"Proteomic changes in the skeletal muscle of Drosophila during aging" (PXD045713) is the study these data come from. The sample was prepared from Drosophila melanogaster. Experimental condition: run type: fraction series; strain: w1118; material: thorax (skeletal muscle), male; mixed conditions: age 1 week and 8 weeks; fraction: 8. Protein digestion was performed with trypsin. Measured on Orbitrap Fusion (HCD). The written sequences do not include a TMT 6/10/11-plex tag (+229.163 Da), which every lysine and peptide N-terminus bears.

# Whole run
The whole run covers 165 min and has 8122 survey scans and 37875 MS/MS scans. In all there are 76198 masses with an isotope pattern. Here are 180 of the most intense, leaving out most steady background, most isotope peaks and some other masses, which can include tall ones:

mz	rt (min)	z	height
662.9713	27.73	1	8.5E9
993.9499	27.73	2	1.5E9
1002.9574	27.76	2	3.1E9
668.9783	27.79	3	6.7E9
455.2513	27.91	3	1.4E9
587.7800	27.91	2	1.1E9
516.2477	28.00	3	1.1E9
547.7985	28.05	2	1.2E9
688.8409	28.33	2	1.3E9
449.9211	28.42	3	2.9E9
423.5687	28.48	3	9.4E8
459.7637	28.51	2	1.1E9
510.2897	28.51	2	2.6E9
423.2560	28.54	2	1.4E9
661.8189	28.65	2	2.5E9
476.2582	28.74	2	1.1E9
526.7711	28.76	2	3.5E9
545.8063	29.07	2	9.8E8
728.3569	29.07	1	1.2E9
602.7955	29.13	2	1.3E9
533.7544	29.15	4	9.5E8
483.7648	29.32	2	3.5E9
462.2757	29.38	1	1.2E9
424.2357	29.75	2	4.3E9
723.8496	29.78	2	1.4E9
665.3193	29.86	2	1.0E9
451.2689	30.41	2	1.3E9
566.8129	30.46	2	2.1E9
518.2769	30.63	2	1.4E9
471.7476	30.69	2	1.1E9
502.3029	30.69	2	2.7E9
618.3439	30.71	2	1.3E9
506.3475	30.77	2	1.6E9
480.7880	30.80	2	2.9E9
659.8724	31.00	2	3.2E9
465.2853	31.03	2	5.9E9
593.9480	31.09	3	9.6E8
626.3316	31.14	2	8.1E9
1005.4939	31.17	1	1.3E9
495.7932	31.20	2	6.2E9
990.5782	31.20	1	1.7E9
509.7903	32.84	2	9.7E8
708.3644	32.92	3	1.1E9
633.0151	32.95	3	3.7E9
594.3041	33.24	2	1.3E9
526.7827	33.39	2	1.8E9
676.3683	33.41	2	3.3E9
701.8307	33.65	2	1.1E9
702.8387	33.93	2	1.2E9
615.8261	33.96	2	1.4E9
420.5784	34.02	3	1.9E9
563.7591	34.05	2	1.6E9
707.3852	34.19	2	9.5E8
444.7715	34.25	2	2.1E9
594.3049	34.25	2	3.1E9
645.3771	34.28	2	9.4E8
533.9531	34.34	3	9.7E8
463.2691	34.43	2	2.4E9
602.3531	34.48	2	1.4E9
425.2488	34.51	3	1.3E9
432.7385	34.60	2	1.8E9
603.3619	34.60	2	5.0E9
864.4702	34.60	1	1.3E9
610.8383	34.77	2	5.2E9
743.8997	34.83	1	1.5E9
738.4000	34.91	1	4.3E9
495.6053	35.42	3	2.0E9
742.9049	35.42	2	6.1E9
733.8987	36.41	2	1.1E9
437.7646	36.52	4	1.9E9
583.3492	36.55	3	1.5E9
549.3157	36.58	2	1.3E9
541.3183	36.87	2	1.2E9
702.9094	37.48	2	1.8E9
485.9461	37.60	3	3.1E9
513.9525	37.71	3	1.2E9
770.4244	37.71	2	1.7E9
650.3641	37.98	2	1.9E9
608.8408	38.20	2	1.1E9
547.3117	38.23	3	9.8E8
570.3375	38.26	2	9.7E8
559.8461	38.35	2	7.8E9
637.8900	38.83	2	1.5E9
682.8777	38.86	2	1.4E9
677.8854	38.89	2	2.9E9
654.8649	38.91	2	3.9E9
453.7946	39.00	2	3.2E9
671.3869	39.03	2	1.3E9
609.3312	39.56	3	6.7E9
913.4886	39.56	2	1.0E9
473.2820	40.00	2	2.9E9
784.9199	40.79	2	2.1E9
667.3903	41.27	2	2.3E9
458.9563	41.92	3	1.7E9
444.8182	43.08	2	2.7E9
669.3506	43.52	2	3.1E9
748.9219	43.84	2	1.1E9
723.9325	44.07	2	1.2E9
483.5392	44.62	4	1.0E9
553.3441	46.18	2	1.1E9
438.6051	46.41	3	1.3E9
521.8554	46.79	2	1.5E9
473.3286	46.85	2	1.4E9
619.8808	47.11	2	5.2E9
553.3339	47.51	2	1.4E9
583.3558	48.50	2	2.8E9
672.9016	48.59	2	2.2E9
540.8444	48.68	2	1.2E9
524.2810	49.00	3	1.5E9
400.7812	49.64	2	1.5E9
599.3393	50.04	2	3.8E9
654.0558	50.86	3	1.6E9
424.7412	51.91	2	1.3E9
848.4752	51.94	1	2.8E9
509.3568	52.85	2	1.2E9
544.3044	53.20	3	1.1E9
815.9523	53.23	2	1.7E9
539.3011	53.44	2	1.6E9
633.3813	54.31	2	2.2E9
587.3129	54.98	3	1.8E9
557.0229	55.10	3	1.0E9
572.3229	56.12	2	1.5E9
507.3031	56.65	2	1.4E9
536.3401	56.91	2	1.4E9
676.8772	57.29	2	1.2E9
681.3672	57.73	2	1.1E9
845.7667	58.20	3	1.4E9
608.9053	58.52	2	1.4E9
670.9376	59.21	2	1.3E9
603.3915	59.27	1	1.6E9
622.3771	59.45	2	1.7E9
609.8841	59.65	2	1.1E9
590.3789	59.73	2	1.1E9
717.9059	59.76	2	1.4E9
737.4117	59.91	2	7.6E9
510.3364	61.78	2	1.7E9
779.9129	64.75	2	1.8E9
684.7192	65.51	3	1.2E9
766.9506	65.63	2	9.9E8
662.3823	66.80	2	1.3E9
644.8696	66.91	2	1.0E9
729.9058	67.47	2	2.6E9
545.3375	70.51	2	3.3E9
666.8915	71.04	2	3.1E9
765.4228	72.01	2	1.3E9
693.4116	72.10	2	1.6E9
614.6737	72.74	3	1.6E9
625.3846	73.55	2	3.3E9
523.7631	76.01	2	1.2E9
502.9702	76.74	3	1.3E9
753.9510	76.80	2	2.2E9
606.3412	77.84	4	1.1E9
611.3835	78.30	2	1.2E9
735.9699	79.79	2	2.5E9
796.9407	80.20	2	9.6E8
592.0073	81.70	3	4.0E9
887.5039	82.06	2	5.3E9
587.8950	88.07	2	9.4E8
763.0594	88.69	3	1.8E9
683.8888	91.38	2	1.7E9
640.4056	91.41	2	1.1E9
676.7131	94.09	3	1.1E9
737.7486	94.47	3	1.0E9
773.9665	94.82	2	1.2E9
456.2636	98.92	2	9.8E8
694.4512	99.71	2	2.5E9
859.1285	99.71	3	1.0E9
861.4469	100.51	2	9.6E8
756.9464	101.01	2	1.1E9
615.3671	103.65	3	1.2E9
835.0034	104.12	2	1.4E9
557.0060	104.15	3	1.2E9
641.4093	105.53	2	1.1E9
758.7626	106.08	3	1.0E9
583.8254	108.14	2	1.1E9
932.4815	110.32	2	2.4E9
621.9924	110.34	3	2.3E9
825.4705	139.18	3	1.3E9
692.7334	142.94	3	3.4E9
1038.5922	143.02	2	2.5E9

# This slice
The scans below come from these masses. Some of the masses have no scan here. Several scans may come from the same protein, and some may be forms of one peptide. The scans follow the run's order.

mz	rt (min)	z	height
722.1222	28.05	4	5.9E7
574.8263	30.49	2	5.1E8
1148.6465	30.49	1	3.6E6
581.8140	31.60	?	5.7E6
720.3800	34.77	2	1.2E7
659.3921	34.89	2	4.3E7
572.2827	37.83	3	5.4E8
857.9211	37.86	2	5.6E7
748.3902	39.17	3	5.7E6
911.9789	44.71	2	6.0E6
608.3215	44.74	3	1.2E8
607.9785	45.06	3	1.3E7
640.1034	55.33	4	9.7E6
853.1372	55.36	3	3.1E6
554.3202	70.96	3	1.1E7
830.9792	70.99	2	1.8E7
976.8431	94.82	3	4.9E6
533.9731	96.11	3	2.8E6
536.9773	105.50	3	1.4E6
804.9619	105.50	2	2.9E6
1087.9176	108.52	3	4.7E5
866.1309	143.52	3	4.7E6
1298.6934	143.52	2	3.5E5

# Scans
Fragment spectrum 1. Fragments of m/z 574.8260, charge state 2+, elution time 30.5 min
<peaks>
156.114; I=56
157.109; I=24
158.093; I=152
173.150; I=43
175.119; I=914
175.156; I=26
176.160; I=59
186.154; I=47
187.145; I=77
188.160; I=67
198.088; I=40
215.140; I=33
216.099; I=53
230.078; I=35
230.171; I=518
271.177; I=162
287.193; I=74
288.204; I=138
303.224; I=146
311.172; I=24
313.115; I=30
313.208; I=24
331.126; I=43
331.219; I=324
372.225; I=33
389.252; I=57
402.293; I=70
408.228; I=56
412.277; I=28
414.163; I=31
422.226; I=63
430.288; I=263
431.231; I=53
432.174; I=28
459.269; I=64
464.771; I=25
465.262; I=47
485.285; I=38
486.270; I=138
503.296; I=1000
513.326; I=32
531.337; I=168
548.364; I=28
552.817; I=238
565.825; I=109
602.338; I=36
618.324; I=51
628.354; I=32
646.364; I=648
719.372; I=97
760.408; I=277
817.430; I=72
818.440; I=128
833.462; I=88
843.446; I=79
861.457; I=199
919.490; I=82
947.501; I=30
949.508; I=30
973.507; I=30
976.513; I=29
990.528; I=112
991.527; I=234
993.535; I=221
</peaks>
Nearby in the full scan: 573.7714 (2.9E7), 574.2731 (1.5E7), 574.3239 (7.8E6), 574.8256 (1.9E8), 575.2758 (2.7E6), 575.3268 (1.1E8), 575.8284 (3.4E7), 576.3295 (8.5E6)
Annotated peaks:
175.119  y1
288.204  y2
389.252  y3
503.296  y4
618.324  y5
719.372  y6
818.440  y7
331.219  b1
430.288  b2
531.337  b3
646.364  b4
760.408  b5
861.457  b6
157.109  y1-H2O
158.093  y1-NH3
271.177  y2-NH3
372.225  y3-NH3
485.285  y4-H2O
486.270  y4-NH3
412.277  b2-H2O
513.326  b3-H2O
628.354  b4-H2O
843.446  b6-H2O
303.224  a1
402.293  a2
833.462  a6
565.825  p-H2O 2+
187.145  internal TI-CO
198.088  internal NT-H2O
215.140  internal TI
216.099  internal NT
230.078  internal DN
313.115  internal TDN-H2O
331.126  internal TDN
432.174  internal TDNT
230.171  whole tag
Ranked matches:
1. TVTDNTIR | secure
Protein: Neuroglian (Nrg, P20241)

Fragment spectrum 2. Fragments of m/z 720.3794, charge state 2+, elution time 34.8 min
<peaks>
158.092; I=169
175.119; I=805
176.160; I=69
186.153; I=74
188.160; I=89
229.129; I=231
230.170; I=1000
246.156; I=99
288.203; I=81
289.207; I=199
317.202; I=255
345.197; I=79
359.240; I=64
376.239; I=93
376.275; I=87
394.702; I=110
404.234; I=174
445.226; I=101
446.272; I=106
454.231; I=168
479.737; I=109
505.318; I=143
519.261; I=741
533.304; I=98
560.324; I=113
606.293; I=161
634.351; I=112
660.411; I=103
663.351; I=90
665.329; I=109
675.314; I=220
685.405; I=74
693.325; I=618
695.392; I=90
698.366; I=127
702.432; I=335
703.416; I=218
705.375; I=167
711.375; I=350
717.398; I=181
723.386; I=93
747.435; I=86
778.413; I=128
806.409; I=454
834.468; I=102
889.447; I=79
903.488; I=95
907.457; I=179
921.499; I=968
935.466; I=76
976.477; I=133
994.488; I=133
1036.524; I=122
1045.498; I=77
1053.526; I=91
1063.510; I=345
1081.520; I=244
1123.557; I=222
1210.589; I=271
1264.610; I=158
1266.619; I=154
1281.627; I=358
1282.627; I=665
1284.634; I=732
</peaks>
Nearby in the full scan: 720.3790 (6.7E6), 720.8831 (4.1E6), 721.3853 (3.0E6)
Annotated peaks:
175.119  y1
246.156  y2
359.240  y3
446.272  y4
533.304  y5
634.351  y6
747.435  y7
834.468  y8
921.499  y9
1036.524  y10
1123.557  y11
317.202  b1
404.234  b2
519.261  b3
606.293  b4
693.325  b5
806.409  b6
907.457  b7
994.488  b8
1081.520  b9
158.092  y1-NH3
229.129  y2-NH3
903.488  y9-H2O
675.314  b5-H2O
889.447  b7-H2O
976.477  b8-H2O
1063.510  b9-H2O
289.207  a1
376.239  a2
665.329  a5
778.413  a6
1053.526  a9
711.375  p-H2O 2+
230.170  whole tag
Ranked matches:
1. SSDSSLTSSIAR | secure
Protein: Uncharacterized protein, isoform C (Dmel\CG31635, M9PCB8)

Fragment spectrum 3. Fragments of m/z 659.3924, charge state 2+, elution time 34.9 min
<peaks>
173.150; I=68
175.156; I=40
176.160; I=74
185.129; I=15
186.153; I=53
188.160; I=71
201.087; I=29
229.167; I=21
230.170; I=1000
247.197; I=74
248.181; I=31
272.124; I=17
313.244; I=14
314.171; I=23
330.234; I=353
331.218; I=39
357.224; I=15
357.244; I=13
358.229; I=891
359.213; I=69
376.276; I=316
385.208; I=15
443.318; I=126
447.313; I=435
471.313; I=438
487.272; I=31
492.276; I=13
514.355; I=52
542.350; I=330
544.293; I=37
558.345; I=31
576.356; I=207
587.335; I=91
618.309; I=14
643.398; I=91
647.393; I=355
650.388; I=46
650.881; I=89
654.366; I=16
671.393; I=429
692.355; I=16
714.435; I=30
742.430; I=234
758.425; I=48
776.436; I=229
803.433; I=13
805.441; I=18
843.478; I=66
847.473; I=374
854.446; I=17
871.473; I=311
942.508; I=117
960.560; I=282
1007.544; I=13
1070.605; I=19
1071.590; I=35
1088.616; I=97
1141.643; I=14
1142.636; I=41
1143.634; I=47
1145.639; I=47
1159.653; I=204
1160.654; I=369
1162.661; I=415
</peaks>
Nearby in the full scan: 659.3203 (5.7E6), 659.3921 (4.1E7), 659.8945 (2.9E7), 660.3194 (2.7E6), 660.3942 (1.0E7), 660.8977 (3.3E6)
Annotated peaks:
376.276  y1
447.313  y2
576.356  y3
647.393  y4
776.436  y5
847.473  y6
960.560  y7
358.229  b1
471.313  b2
542.350  b3
671.393  b4
742.430  b5
871.473  b6
942.508  b7
558.345  y3-H2O
758.425  y5-H2O
654.366  b4-NH3
854.446  b6-NH3
330.234  a1
443.318  a2
514.355  a3
643.398  a4
714.435  a5
843.478  a6
650.388  p-H2O 2+
650.881  p-NH3 2+
185.129  internal LA
201.087  internal AE
272.124  internal AEA
314.171  internal LAE
385.208  internal LAEA
230.170  whole tag
Ranked matches:
1. QLAEAEAK | secure
Protein: Limpet, isoform K (Lmpt, Q7KUQ6)

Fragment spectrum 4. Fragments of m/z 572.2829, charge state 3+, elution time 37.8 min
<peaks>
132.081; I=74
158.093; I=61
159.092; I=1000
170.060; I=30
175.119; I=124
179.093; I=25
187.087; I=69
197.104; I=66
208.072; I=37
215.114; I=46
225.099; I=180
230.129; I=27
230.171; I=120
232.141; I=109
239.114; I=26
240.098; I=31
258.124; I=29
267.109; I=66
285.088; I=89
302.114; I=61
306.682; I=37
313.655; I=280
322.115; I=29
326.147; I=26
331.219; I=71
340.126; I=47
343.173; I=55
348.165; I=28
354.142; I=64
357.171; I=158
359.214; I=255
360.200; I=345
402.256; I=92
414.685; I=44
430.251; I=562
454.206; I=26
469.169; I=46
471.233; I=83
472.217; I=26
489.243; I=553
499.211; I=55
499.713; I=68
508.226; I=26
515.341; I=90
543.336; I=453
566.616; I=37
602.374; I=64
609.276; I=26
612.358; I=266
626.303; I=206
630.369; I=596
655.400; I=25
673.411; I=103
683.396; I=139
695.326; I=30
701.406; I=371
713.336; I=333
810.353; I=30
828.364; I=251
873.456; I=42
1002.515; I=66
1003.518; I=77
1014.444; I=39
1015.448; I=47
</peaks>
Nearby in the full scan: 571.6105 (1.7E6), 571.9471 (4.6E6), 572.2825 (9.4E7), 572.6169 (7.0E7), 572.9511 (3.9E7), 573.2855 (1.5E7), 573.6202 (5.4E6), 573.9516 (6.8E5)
Annotated peaks:
175.119  y1
232.141  y2
360.200  y3
489.243  y4
626.303  y5
313.655  y5 2+
713.336  y6
357.171  y6 2+
828.364  y7
414.685  y7 2+
1014.444  y8
359.214  b1
430.251  b2
543.336  b3
630.369  b4
701.406  b5
1002.515  b7
158.093  y1-NH3
215.114  y2-NH3
343.173  y3-NH3
471.233  y4-H2O
472.217  y4-NH3
609.276  y5-NH3
695.326  y6-H2O
348.165  y6-H2O 2+
810.353  y7-H2O
499.211  y8-NH3 2+
612.358  b4-H2O
683.396  b5-H2O
331.219  a1
402.256  a2
515.341  a3
602.374  a4
673.411  a5
197.104  internal SH-CO
225.099  internal SH
230.129  internal AW-CO
239.114  internal HE-CO
258.124  internal AW
267.109  internal HE
302.114  internal WD
322.115  internal DSH-H2O
340.126  internal DSH
354.142  internal SHE
469.169  internal DSHE
159.092  imm(W)
230.171  whole tag
499.713  y8-NH3 2+ isotope
1003.518  b7 isotope
1015.448  y8 isotope
Ranked matches:
1. EALSAWDSHEQGR | secure
Protein: Glycogen debranching enzyme (CG9485-RB, C7LAB1)

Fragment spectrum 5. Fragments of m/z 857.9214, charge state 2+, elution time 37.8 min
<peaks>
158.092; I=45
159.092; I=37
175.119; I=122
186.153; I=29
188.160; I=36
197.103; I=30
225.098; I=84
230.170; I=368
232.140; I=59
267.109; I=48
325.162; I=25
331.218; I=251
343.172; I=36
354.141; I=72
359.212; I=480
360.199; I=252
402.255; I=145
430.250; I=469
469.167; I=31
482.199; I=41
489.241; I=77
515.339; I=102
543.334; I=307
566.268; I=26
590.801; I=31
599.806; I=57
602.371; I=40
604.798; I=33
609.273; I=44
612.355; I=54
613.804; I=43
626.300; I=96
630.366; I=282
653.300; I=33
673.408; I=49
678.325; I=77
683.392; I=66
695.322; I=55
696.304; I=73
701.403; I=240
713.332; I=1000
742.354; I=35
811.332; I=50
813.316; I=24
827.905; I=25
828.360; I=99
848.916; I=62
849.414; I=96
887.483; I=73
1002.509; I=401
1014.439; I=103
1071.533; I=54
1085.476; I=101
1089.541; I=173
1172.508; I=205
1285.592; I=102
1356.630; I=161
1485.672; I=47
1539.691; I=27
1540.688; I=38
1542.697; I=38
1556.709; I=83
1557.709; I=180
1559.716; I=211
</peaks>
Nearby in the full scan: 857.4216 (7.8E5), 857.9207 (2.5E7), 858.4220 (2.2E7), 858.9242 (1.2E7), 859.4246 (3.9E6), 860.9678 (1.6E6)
Same neutral mass as scan 4, in a different charge state and at about the same time. Shared peaks include that scan's y1, y2, y3, y4, y5, y6, y7 and y8.
Annotated peaks:
175.119  y1
232.140  y2
360.199  y3
489.241  y4
626.300  y5
713.332  y6
828.360  y7
1014.439  y8
1085.476  y9
1172.508  y10
1285.592  y11
1356.630  y12
359.212  b1
430.250  b2
543.334  b3
630.366  b4
701.403  b5
887.483  b6
1002.509  b7
1089.541  b8
613.804  b9 2+
678.325  b10 2+
742.354  b11 2+
158.092  y1-NH3
343.172  y3-NH3
609.273  y5-NH3
695.322  y6-H2O
696.304  y6-NH3
811.332  y7-NH3
612.355  b4-H2O
683.392  b5-H2O
1071.533  b8-H2O
604.798  b9-H2O 2+
331.218  a1
402.255  a2
515.339  a3
602.371  a4
673.408  a5
848.916  p-H2O 2+
849.414  p-NH3 2+
197.103  internal SH-CO
225.098  internal SH
267.109  internal HE
354.141  internal SHE
469.167  internal DSHE
482.199  internal SHEQ
159.092  imm(W)
230.170  whole tag
Ranked matches:
1. EALSAWDSHEQGR | secure
Protein: Glycogen debranching enzyme (CG9485-RB, C7LAB1)

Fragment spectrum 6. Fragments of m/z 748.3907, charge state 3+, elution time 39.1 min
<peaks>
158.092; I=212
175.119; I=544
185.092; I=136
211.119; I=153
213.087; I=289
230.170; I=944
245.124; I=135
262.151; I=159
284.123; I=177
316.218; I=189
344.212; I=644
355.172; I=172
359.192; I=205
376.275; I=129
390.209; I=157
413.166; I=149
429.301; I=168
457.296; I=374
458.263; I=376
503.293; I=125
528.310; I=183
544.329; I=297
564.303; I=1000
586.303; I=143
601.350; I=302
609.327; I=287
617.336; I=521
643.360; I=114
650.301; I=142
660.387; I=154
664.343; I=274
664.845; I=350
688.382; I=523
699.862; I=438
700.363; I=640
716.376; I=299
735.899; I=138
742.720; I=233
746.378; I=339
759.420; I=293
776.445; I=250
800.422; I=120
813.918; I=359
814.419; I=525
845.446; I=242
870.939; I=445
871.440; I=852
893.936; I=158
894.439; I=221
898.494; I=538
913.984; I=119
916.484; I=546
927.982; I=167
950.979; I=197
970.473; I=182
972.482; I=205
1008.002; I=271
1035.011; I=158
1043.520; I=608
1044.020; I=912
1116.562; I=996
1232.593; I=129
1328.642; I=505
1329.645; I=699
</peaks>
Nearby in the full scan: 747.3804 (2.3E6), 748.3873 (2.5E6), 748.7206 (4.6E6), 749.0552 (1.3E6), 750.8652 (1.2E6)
Annotated peaks:
175.119  y1
262.151  y2
390.209  y3
503.293  y4
617.336  y5
746.378  y6
845.446  y7
916.484  y8
1116.562  y10
1328.642  y12
893.936  y17 2+
344.212  b1
457.296  b2
544.329  b3
601.350  b4
688.382  b5
759.420  b6
458.263  b7 2+
564.303  b9 2+
664.343  b11 2+
699.862  b12 2+
813.918  b14 2+
870.939  b15 2+
158.092  y1-NH3
245.124  y2-NH3
898.494  b7-NH3
316.218  a1
429.301  a2
660.387  a5
742.720  p-NH3 3+
185.092  internal PD-CO
213.087  internal PD
284.123  internal PDA
413.166  internal PDAE
230.170  whole tag
664.845  b11 2+ isotope
700.363  b12 2+ isotope
814.419  b14 2+ isotope
871.440  b15 2+ isotope
894.439  y17 2+ isotope
1329.645  y12 isotope
Ranked matches:
1. NLSGSARPDAEAVENLQSR | secure
Protein: RIM-binding protein, isoform F (Rbp, A0A0B4JDC9)

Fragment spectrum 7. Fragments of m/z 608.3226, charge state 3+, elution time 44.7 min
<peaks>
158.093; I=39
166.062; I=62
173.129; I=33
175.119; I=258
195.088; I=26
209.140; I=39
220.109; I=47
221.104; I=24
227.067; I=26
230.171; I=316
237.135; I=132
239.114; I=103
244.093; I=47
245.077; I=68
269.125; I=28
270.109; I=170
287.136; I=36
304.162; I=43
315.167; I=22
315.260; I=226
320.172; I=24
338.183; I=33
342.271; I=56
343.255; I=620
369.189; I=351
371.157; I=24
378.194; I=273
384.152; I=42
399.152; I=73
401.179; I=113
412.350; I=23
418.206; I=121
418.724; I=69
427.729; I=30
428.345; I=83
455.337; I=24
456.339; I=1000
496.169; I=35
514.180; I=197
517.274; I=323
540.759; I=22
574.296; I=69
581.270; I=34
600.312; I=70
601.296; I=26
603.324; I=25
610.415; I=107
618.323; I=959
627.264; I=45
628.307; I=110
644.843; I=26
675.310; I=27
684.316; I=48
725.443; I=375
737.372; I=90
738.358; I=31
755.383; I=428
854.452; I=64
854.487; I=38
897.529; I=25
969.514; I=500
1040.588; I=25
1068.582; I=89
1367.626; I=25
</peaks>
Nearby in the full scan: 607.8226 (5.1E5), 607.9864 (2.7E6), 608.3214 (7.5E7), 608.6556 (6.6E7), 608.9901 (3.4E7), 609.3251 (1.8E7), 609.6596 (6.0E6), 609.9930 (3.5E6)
Annotated peaks:
175.119  y1
304.162  y2
418.206  y3
517.274  y4
618.323  y5
755.383  y6
378.194  y6 2+
854.452  y7
427.729  y7 2+
1367.626  y12
684.316  y12 2+
343.255  b1
456.339  b2
610.415  b4
725.443  b5
854.487  b6
969.514  b7
1068.582  b8
603.324  b9 2+
158.093  y1-NH3
287.136  y2-NH3
401.179  y3-NH3
600.312  y5-H2O
601.296  y5-NH3
737.372  y6-H2O
738.358  y6-NH3
369.189  y6-H2O 2+
418.724  y7-H2O 2+
540.759  y9-H2O 2+
675.310  y12-H2O 2+
644.843  b10-H2O 2+
315.260  a1
428.345  a2
1040.588  a8
209.140  internal VH-CO
221.104  internal HT-H2O
227.067  internal DE-H2O
237.135  internal VH
239.114  internal HT
244.093  internal NE
245.077  internal DE
270.109  internal PGD
315.167  internal TVN
320.172  internal VHT-H2O
338.183  internal VHT
399.152  internal PGDE
514.180  internal PGDED
230.171  whole tag
Ranked matches:
1. ILPGDEDVHTVNER | secure
Protein: SD07650p (Argl, Q960C6)

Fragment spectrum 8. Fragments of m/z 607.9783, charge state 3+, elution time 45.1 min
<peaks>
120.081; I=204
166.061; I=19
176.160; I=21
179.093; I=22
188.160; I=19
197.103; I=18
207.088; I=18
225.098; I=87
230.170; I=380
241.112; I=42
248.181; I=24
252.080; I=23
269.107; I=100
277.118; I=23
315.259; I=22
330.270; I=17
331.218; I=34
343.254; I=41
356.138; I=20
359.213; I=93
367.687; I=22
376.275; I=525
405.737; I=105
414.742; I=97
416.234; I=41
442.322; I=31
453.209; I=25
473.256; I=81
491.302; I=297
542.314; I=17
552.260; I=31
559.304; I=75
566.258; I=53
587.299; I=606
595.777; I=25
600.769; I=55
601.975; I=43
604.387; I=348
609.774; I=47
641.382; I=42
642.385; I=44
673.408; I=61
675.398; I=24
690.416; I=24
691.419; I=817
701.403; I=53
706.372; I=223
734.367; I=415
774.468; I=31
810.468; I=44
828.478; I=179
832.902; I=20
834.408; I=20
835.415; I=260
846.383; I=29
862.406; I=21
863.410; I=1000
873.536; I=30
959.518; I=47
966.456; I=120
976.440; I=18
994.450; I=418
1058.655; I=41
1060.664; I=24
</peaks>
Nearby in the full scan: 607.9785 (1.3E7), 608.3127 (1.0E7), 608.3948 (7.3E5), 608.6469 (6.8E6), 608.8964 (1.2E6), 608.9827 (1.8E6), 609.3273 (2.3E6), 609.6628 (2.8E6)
Annotated peaks:
376.275  y1
491.302  y2
604.387  y3
691.419  y4
828.478  y5
414.742  y5 2+
959.518  y6
359.213  b1
416.234  b2
473.256  b3
587.299  b4
734.367  b5
863.410  b6
994.450  b7
566.258  b8 2+
609.774  b9 2+
673.408  y4-H2O
810.468  y5-H2O
405.737  y5-H2O 2+
846.383  b6-NH3
976.440  b7-H2O
600.769  b9-H2O 2+
331.218  a1
559.304  a4
706.372  a5
835.415  a6
966.456  a7
601.975  p-H2O 3+
197.103  internal HS-CO
207.088  internal HS-H2O
225.098  internal HS
241.112  internal MH-CO
269.107  internal MH
277.118  internal FE
356.138  internal MHS
453.209  internal HSLD
120.081  imm(F)
230.170  whole tag
Ranked matches:
1. EGGNFEMHSLDK | secure
Protein: Nuclear pore complex protein Nup214 (Nup214, Q9W1X4)

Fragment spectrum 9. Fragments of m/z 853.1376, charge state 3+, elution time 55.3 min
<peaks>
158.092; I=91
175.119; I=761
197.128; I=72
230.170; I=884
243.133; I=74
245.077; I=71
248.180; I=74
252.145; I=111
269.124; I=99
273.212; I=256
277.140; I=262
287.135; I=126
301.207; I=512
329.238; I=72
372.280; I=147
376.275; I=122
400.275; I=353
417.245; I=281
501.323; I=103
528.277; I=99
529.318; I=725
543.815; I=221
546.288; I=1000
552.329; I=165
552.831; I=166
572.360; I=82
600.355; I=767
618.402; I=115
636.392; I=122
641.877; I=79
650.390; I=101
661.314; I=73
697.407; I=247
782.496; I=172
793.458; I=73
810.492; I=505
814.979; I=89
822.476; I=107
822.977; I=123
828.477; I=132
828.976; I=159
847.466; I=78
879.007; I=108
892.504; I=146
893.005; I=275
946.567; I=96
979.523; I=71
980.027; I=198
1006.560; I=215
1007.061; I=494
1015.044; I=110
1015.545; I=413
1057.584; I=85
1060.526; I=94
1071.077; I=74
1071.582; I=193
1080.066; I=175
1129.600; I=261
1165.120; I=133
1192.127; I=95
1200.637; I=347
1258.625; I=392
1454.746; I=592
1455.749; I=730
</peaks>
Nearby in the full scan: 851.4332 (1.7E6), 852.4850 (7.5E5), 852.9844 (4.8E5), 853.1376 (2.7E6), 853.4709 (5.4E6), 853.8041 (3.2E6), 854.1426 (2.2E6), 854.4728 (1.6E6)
Annotated peaks:
175.119  y1
417.245  y3
546.288  y4
661.314  y5
1060.526  y9
1258.625  y11
1454.746  y13
979.523  y17 2+
1015.044  y18 2+
301.207  b1
400.275  b2
529.318  b3
600.355  b4
697.407  b5
810.492  b6
552.329  b8 2+
650.390  b10 2+
828.477  b14 2+
892.504  b15 2+
1006.560  b17 2+
1071.077  b18 2+
158.092  y1-NH3
287.135  y2-NH3
528.277  y4-H2O
543.815  b8-NH3 2+
641.877  b10-NH3 2+
273.212  a1
372.280  a2
501.323  a3
572.360  a4
782.496  a6
847.466  p-NH3 3+
197.128  internal PV
243.133  internal EL
245.077  internal DE
230.170  whole tag
552.831  b8 2+ isotope
828.976  b14 2+ isotope
893.005  b15 2+ isotope
1007.061  b17 2+ isotope
1455.749  y13 isotope
Ranked matches:
1. AVEAPIHRPVPTSAQLDELER | secure
Protein: serine--tRNA ligase (SerRS-m, Q9VF85)

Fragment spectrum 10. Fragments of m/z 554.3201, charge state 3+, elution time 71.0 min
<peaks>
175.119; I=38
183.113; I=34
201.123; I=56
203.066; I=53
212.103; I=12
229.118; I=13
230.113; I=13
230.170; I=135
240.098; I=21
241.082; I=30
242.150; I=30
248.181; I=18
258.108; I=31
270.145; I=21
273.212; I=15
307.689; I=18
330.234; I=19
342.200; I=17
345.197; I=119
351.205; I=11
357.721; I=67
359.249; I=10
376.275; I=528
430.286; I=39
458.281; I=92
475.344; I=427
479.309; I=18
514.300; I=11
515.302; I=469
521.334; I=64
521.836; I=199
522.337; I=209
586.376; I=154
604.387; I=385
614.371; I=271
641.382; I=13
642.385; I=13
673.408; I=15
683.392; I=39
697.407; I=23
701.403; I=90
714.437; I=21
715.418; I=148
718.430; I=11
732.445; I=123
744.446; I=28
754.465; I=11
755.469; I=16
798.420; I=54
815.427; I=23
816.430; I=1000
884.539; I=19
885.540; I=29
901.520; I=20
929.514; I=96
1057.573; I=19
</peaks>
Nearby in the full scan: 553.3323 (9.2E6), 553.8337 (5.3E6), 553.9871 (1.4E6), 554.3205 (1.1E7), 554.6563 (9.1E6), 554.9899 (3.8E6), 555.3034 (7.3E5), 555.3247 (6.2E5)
Annotated peaks:
376.275  y1
475.344  y2
604.387  y3
732.445  y4
345.197  b1
458.281  b2
515.302  b3
614.371  b4
701.403  b5
816.430  b6
929.514  b7
1057.573  b8
359.249  y1-NH3
586.376  y3-H2O
714.437  y4-H2O
715.418  y4-NH3
357.721  y4-H2O 2+
683.392  b5-H2O
798.420  b6-H2O
430.286  a2
673.408  a5
901.520  a7
201.123  internal DL-CO
203.066  internal SD
229.118  internal DL
230.113  internal QE-CO
240.098  internal QE-H2O
242.150  internal LQ
258.108  internal QE
230.170  whole tag
Ranked matches:
1. DIGVSDLQEVK | secure
Protein: Cleavage and polyadenylation specificity factor subunit 6 (Cpsf6, Q9VSH4)

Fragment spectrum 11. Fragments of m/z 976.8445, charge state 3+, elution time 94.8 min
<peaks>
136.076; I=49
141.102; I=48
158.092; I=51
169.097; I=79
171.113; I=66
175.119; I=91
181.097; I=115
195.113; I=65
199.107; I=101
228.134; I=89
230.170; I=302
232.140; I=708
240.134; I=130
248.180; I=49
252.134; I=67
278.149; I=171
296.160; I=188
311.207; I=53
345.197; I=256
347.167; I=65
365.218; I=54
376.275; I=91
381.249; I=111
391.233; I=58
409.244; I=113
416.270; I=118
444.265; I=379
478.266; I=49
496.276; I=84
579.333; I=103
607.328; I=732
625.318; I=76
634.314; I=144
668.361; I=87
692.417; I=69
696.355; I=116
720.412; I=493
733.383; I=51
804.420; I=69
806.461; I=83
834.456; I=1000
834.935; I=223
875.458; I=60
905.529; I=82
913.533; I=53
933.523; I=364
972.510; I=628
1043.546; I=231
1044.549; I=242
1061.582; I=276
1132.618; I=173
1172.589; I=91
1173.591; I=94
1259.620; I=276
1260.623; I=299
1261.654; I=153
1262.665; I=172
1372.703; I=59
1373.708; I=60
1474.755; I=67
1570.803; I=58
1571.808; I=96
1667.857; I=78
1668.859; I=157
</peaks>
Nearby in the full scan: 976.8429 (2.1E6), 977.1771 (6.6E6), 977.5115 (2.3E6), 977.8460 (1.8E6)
Annotated peaks:
175.119  y1
232.140  y2
347.167  y3
634.314  y6
733.383  y7
804.420  y8
875.458  y9
972.510  y10
1043.546  y11
1172.589  y12
1259.620  y13
1372.703  y14
1570.803  y16
1667.857  y17
345.197  b1
444.265  b2
607.328  b3
720.412  b4
834.456  b5
933.523  b6
1061.582  b7
1132.618  b8
1261.654  b9
158.092  y1-NH3
1044.549  b7-NH3
416.270  a2
579.333  a3
692.417  a4
806.461  a5
905.529  a6
141.102  internal AP-CO
169.097  internal AP
171.113  internal AV
181.097  internal PT-H2O
195.113  internal PP
199.107  internal PT
228.134  internal LN
240.134  internal APA
278.149  internal PPT-H2O
296.160  internal PPT
409.244  internal PPTI
496.276  internal PPTIS
625.318  internal PPTISE
136.076  imm(Y)
230.170  whole tag
1173.591  y12 isotope
1260.623  y13 isotope
1262.665  b9 isotope
1373.708  y14 isotope
1571.808  y16 isotope
Ranked matches:
1. DVYLNVQAEPPTISEAPAAVSTVDGR | secure
Protein: Neuroglian (Nrg, P20241)

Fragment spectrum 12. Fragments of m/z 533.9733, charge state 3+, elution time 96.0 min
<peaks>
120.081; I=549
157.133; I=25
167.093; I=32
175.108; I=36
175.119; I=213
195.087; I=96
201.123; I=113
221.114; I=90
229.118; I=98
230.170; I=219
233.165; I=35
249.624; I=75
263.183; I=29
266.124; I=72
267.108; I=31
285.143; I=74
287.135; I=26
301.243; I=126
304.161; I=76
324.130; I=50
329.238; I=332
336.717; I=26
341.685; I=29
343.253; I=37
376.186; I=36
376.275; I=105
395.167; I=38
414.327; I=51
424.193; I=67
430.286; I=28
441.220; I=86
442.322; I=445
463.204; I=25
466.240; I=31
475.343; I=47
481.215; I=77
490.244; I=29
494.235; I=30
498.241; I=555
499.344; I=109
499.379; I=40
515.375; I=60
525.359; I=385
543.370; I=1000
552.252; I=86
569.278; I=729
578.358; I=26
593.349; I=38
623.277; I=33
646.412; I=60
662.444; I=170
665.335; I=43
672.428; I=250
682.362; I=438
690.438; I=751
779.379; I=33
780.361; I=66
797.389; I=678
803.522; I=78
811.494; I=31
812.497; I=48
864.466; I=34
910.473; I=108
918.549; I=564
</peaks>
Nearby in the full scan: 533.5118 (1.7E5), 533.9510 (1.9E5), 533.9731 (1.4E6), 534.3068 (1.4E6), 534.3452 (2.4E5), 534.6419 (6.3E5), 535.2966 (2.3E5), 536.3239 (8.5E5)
Annotated peaks:
175.119  y1
304.161  y2
441.220  y3
221.114  y3 2+
498.241  y4
249.624  y4 2+
569.278  y5
285.143  y5 2+
682.362  y6
341.685  y6 2+
797.389  y7
910.473  y8
329.238  b1
442.322  b2
543.370  b3
690.438  b4
803.522  b5
918.549  b6
287.135  y2-NH3
424.193  y3-NH3
481.215  y4-NH3
552.252  y5-NH3
665.335  y6-NH3
779.379  y7-H2O
780.361  y7-NH3
525.359  b3-H2O
672.428  b4-H2O
301.243  a1
414.327  a2
515.375  a3
662.444  a4
167.093  internal GH-CO
195.087  internal GH
201.123  internal ID-CO
229.118  internal ID
266.124  internal AGH
267.108  internal HE
324.130  internal GHE
376.186  internal FID
395.167  internal AGHE
120.081  imm(F)
230.170  whole tag
Ranked matches:
1. VITFIDLAGHER | secure
Protein: GTP-binding protein 1 (Gtpbp1, Q8MS03)

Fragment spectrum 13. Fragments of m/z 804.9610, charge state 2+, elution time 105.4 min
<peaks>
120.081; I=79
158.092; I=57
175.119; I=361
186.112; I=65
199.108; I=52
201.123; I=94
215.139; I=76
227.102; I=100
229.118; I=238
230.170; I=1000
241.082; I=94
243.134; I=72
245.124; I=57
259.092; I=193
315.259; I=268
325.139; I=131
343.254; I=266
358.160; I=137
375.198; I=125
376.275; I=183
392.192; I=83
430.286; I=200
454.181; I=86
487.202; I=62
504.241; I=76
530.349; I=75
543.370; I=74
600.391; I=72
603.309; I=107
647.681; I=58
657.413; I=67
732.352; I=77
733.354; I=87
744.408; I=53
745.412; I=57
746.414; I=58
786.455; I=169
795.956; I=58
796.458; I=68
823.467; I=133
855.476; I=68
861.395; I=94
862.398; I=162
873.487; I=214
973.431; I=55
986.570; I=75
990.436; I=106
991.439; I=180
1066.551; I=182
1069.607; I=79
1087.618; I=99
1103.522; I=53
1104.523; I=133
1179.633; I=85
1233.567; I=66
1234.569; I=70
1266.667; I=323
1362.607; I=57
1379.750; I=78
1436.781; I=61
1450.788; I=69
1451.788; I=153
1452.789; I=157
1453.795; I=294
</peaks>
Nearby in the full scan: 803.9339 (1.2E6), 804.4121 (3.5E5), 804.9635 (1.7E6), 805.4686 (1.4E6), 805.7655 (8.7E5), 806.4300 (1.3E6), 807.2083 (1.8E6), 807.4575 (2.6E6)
Annotated peaks:
175.119  y1
823.467  y7
1066.551  y10
1179.633  y11
1266.667  y12
343.254  b1
430.286  b2
543.370  b3
600.391  b4
657.413  b5
786.455  b6
873.487  b7
986.570  b8
1087.618  b9
158.092  y1-NH3
245.124  y2-NH3
392.192  y3-NH3
855.476  b7-H2O
1069.607  b9-H2O
315.259  a1
795.956  p-H2O 2+
120.081  imm(F)
230.170  whole tag
796.458  p-H2O 2+ isotope
Ranked matches:
1. ISLGGESITLFSR | secure
Protein: Limpet, isoform K (Lmpt, Q7KUQ6)

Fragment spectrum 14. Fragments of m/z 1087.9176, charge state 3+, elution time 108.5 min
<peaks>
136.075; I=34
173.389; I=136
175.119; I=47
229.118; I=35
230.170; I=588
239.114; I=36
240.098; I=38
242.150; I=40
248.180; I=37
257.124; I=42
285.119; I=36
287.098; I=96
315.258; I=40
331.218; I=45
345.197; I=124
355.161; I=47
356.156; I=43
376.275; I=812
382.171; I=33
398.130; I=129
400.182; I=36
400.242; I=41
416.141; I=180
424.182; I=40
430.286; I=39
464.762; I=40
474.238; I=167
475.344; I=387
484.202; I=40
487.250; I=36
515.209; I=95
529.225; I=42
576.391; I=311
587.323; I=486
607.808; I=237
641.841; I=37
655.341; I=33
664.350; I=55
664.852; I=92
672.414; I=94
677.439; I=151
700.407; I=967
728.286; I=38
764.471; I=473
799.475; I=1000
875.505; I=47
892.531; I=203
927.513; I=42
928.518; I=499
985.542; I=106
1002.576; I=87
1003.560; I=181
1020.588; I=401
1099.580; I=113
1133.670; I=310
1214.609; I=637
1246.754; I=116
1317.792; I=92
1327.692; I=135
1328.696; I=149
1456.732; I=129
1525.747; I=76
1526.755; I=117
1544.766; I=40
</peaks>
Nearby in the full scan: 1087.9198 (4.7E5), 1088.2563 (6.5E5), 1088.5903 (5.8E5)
Annotated peaks:
376.275  y1
475.344  y2
576.391  y3
677.439  y4
764.471  y5
892.531  y6
1020.588  y7
1133.670  y8
1246.754  y9
1317.792  y10
345.197  b1
474.238  b2
587.323  b3
700.407  b4
799.475  b5
928.518  b6
985.542  b7
1099.580  b8
1214.609  b9
1327.692  b10
1456.732  b11
875.505  y6-NH3
1002.576  y7-H2O
1003.560  y7-NH3
1525.747  b12-H2O
672.414  a4
229.118  internal VE
242.150  internal IQ
257.124  internal QQ
287.098  internal GND
400.182  internal VEGN
416.141  internal EGND
230.170  whole tag
1328.696  b10 isotope
1526.755  b12-H2O isotope
Ranked matches:
1. DELIVEGNDIESVSGSAALIQQSTTVK | secure
Protein: Large ribosomal subunit protein uL6 (RpL9, P50882)

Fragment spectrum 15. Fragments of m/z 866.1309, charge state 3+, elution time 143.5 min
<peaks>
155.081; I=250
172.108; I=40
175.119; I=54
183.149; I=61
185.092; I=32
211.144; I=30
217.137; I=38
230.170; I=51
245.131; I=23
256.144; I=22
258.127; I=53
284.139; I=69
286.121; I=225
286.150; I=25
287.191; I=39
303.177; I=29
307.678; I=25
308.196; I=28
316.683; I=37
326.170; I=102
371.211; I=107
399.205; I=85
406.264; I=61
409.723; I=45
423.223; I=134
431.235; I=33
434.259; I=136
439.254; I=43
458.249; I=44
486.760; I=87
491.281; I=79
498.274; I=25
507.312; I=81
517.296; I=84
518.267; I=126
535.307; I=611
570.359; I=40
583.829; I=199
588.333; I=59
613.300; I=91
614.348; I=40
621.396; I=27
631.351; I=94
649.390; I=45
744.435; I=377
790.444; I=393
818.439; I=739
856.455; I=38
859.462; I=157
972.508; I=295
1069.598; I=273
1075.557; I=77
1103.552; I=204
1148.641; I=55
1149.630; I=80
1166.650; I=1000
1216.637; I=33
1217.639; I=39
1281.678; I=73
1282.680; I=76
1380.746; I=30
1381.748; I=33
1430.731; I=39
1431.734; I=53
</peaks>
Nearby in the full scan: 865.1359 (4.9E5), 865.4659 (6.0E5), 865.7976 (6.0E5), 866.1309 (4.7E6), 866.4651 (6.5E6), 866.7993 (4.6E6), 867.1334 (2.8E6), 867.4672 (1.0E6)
Annotated peaks:
175.119  y1
303.177  y2
431.235  y3
518.267  y4
631.351  y5
744.435  y6
859.462  y7
1069.598  y9
1166.650  y10
583.829  y10 2+
1281.678  y11
1380.746  y12
287.191  b1
434.259  b2
535.307  b3
818.439  b5
972.508  b7
1103.552  b8
1216.637  b9
1430.731  b11
286.150  y2-NH3
1148.641  y10-H2O
1149.630  y10-NH3
517.296  b3-H2O
614.348  b4-H2O
406.264  a2
507.312  a3
790.444  a5
1075.557  a8
155.081  internal PG
183.149  internal PL-CO
211.144  internal PL
217.137  internal MI-CO
245.131  internal MI
256.144  internal PW-CO
284.139  internal PW
286.121  internal PGM
308.196  internal PPL
326.170  internal PLD
399.205  internal PGMI
423.223  internal DPPL
439.254  internal PLDL
498.274  internal PGMIV
613.300  internal PGMIVD
649.390  internal PPLDLL
230.170  whole tag
1217.639  b9 isotope
1282.680  y11 isotope
1381.748  y12 isotope
1431.734  b11 isotope
Ranked matches:
1. GFTPWPGMIVDPPLDLLSQQR | secure
Protein: Cytokine-like nuclear factor N-PAC (Ndf, Q8T079)

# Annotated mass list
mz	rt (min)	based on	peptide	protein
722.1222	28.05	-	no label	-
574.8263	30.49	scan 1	TVTDNTIR	Nrg
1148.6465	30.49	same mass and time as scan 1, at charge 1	TVTDNTIR	Nrg
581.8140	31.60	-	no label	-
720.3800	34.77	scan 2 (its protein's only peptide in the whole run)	SSDSSLTSSIAR	Uncharacterized protein, isoform C (M9PCB8) (rests on one peptide)
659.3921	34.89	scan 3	QLAEAEAK	Lmpt
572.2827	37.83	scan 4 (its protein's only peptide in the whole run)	EALSAWDSHEQGR	Glycogen debranching enzyme (C7LAB1) (rests on one peptide)
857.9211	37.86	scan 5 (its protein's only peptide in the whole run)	EALSAWDSHEQGR	Glycogen debranching enzyme (C7LAB1) (rests on one peptide)
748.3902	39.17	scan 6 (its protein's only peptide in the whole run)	NLSGSARPDAEAVENLQSR	Rbp (rests on one peptide)
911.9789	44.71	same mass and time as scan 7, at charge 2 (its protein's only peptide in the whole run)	ILPGDEDVHTVNER	Argl (rests on one peptide)
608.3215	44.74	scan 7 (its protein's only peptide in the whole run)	ILPGDEDVHTVNER	Argl (rests on one peptide)
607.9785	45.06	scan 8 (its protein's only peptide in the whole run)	EGGNFEMHSLDK	Nup214 (rests on one peptide)
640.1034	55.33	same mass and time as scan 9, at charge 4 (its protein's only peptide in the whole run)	AVEAPIHRPVPTSAQLDELER	SerRS-m (rests on one peptide)
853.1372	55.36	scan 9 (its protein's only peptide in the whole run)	AVEAPIHRPVPTSAQLDELER	SerRS-m (rests on one peptide)
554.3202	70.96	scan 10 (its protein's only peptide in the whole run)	DIGVSDLQEVK	Cpsf6 (rests on one peptide)
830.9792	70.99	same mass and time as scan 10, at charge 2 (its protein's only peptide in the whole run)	DIGVSDLQEVK	Cpsf6 (rests on one peptide)
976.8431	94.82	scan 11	DVYLNVQAEPPTISEAPAAVSTVDGR	Nrg
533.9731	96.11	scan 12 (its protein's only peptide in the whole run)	VITFIDLAGHER	Gtpbp1 (rests on one peptide)
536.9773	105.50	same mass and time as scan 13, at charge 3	ISLGGESITLFSR	Lmpt
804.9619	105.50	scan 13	ISLGGESITLFSR	Lmpt
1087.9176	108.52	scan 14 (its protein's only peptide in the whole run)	DELIVEGNDIESVSGSAALIQQSTTVK	RpL9 (rests on one peptide)
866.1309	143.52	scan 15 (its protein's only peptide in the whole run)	GFTPWPGMIVDPPLDLLSQQR	Ndf (rests on one peptide)
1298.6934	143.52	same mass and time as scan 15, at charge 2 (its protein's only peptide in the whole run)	GFTPWPGMIVDPPLDLLSQQR	Ndf (rests on one peptide)

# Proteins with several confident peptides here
- Scans 1 and 11: 2 peptides of Neuroglian (Nrg, P20241). These scans cover residues 389-396 and 422-447 of its 1302 residues.
- Scans 3 and 13: 2 peptides of Limpet, isoform K (Lmpt, Q7KUQ6). These scans cover residues 122-129 and 1877-1889 of its 2147 residues.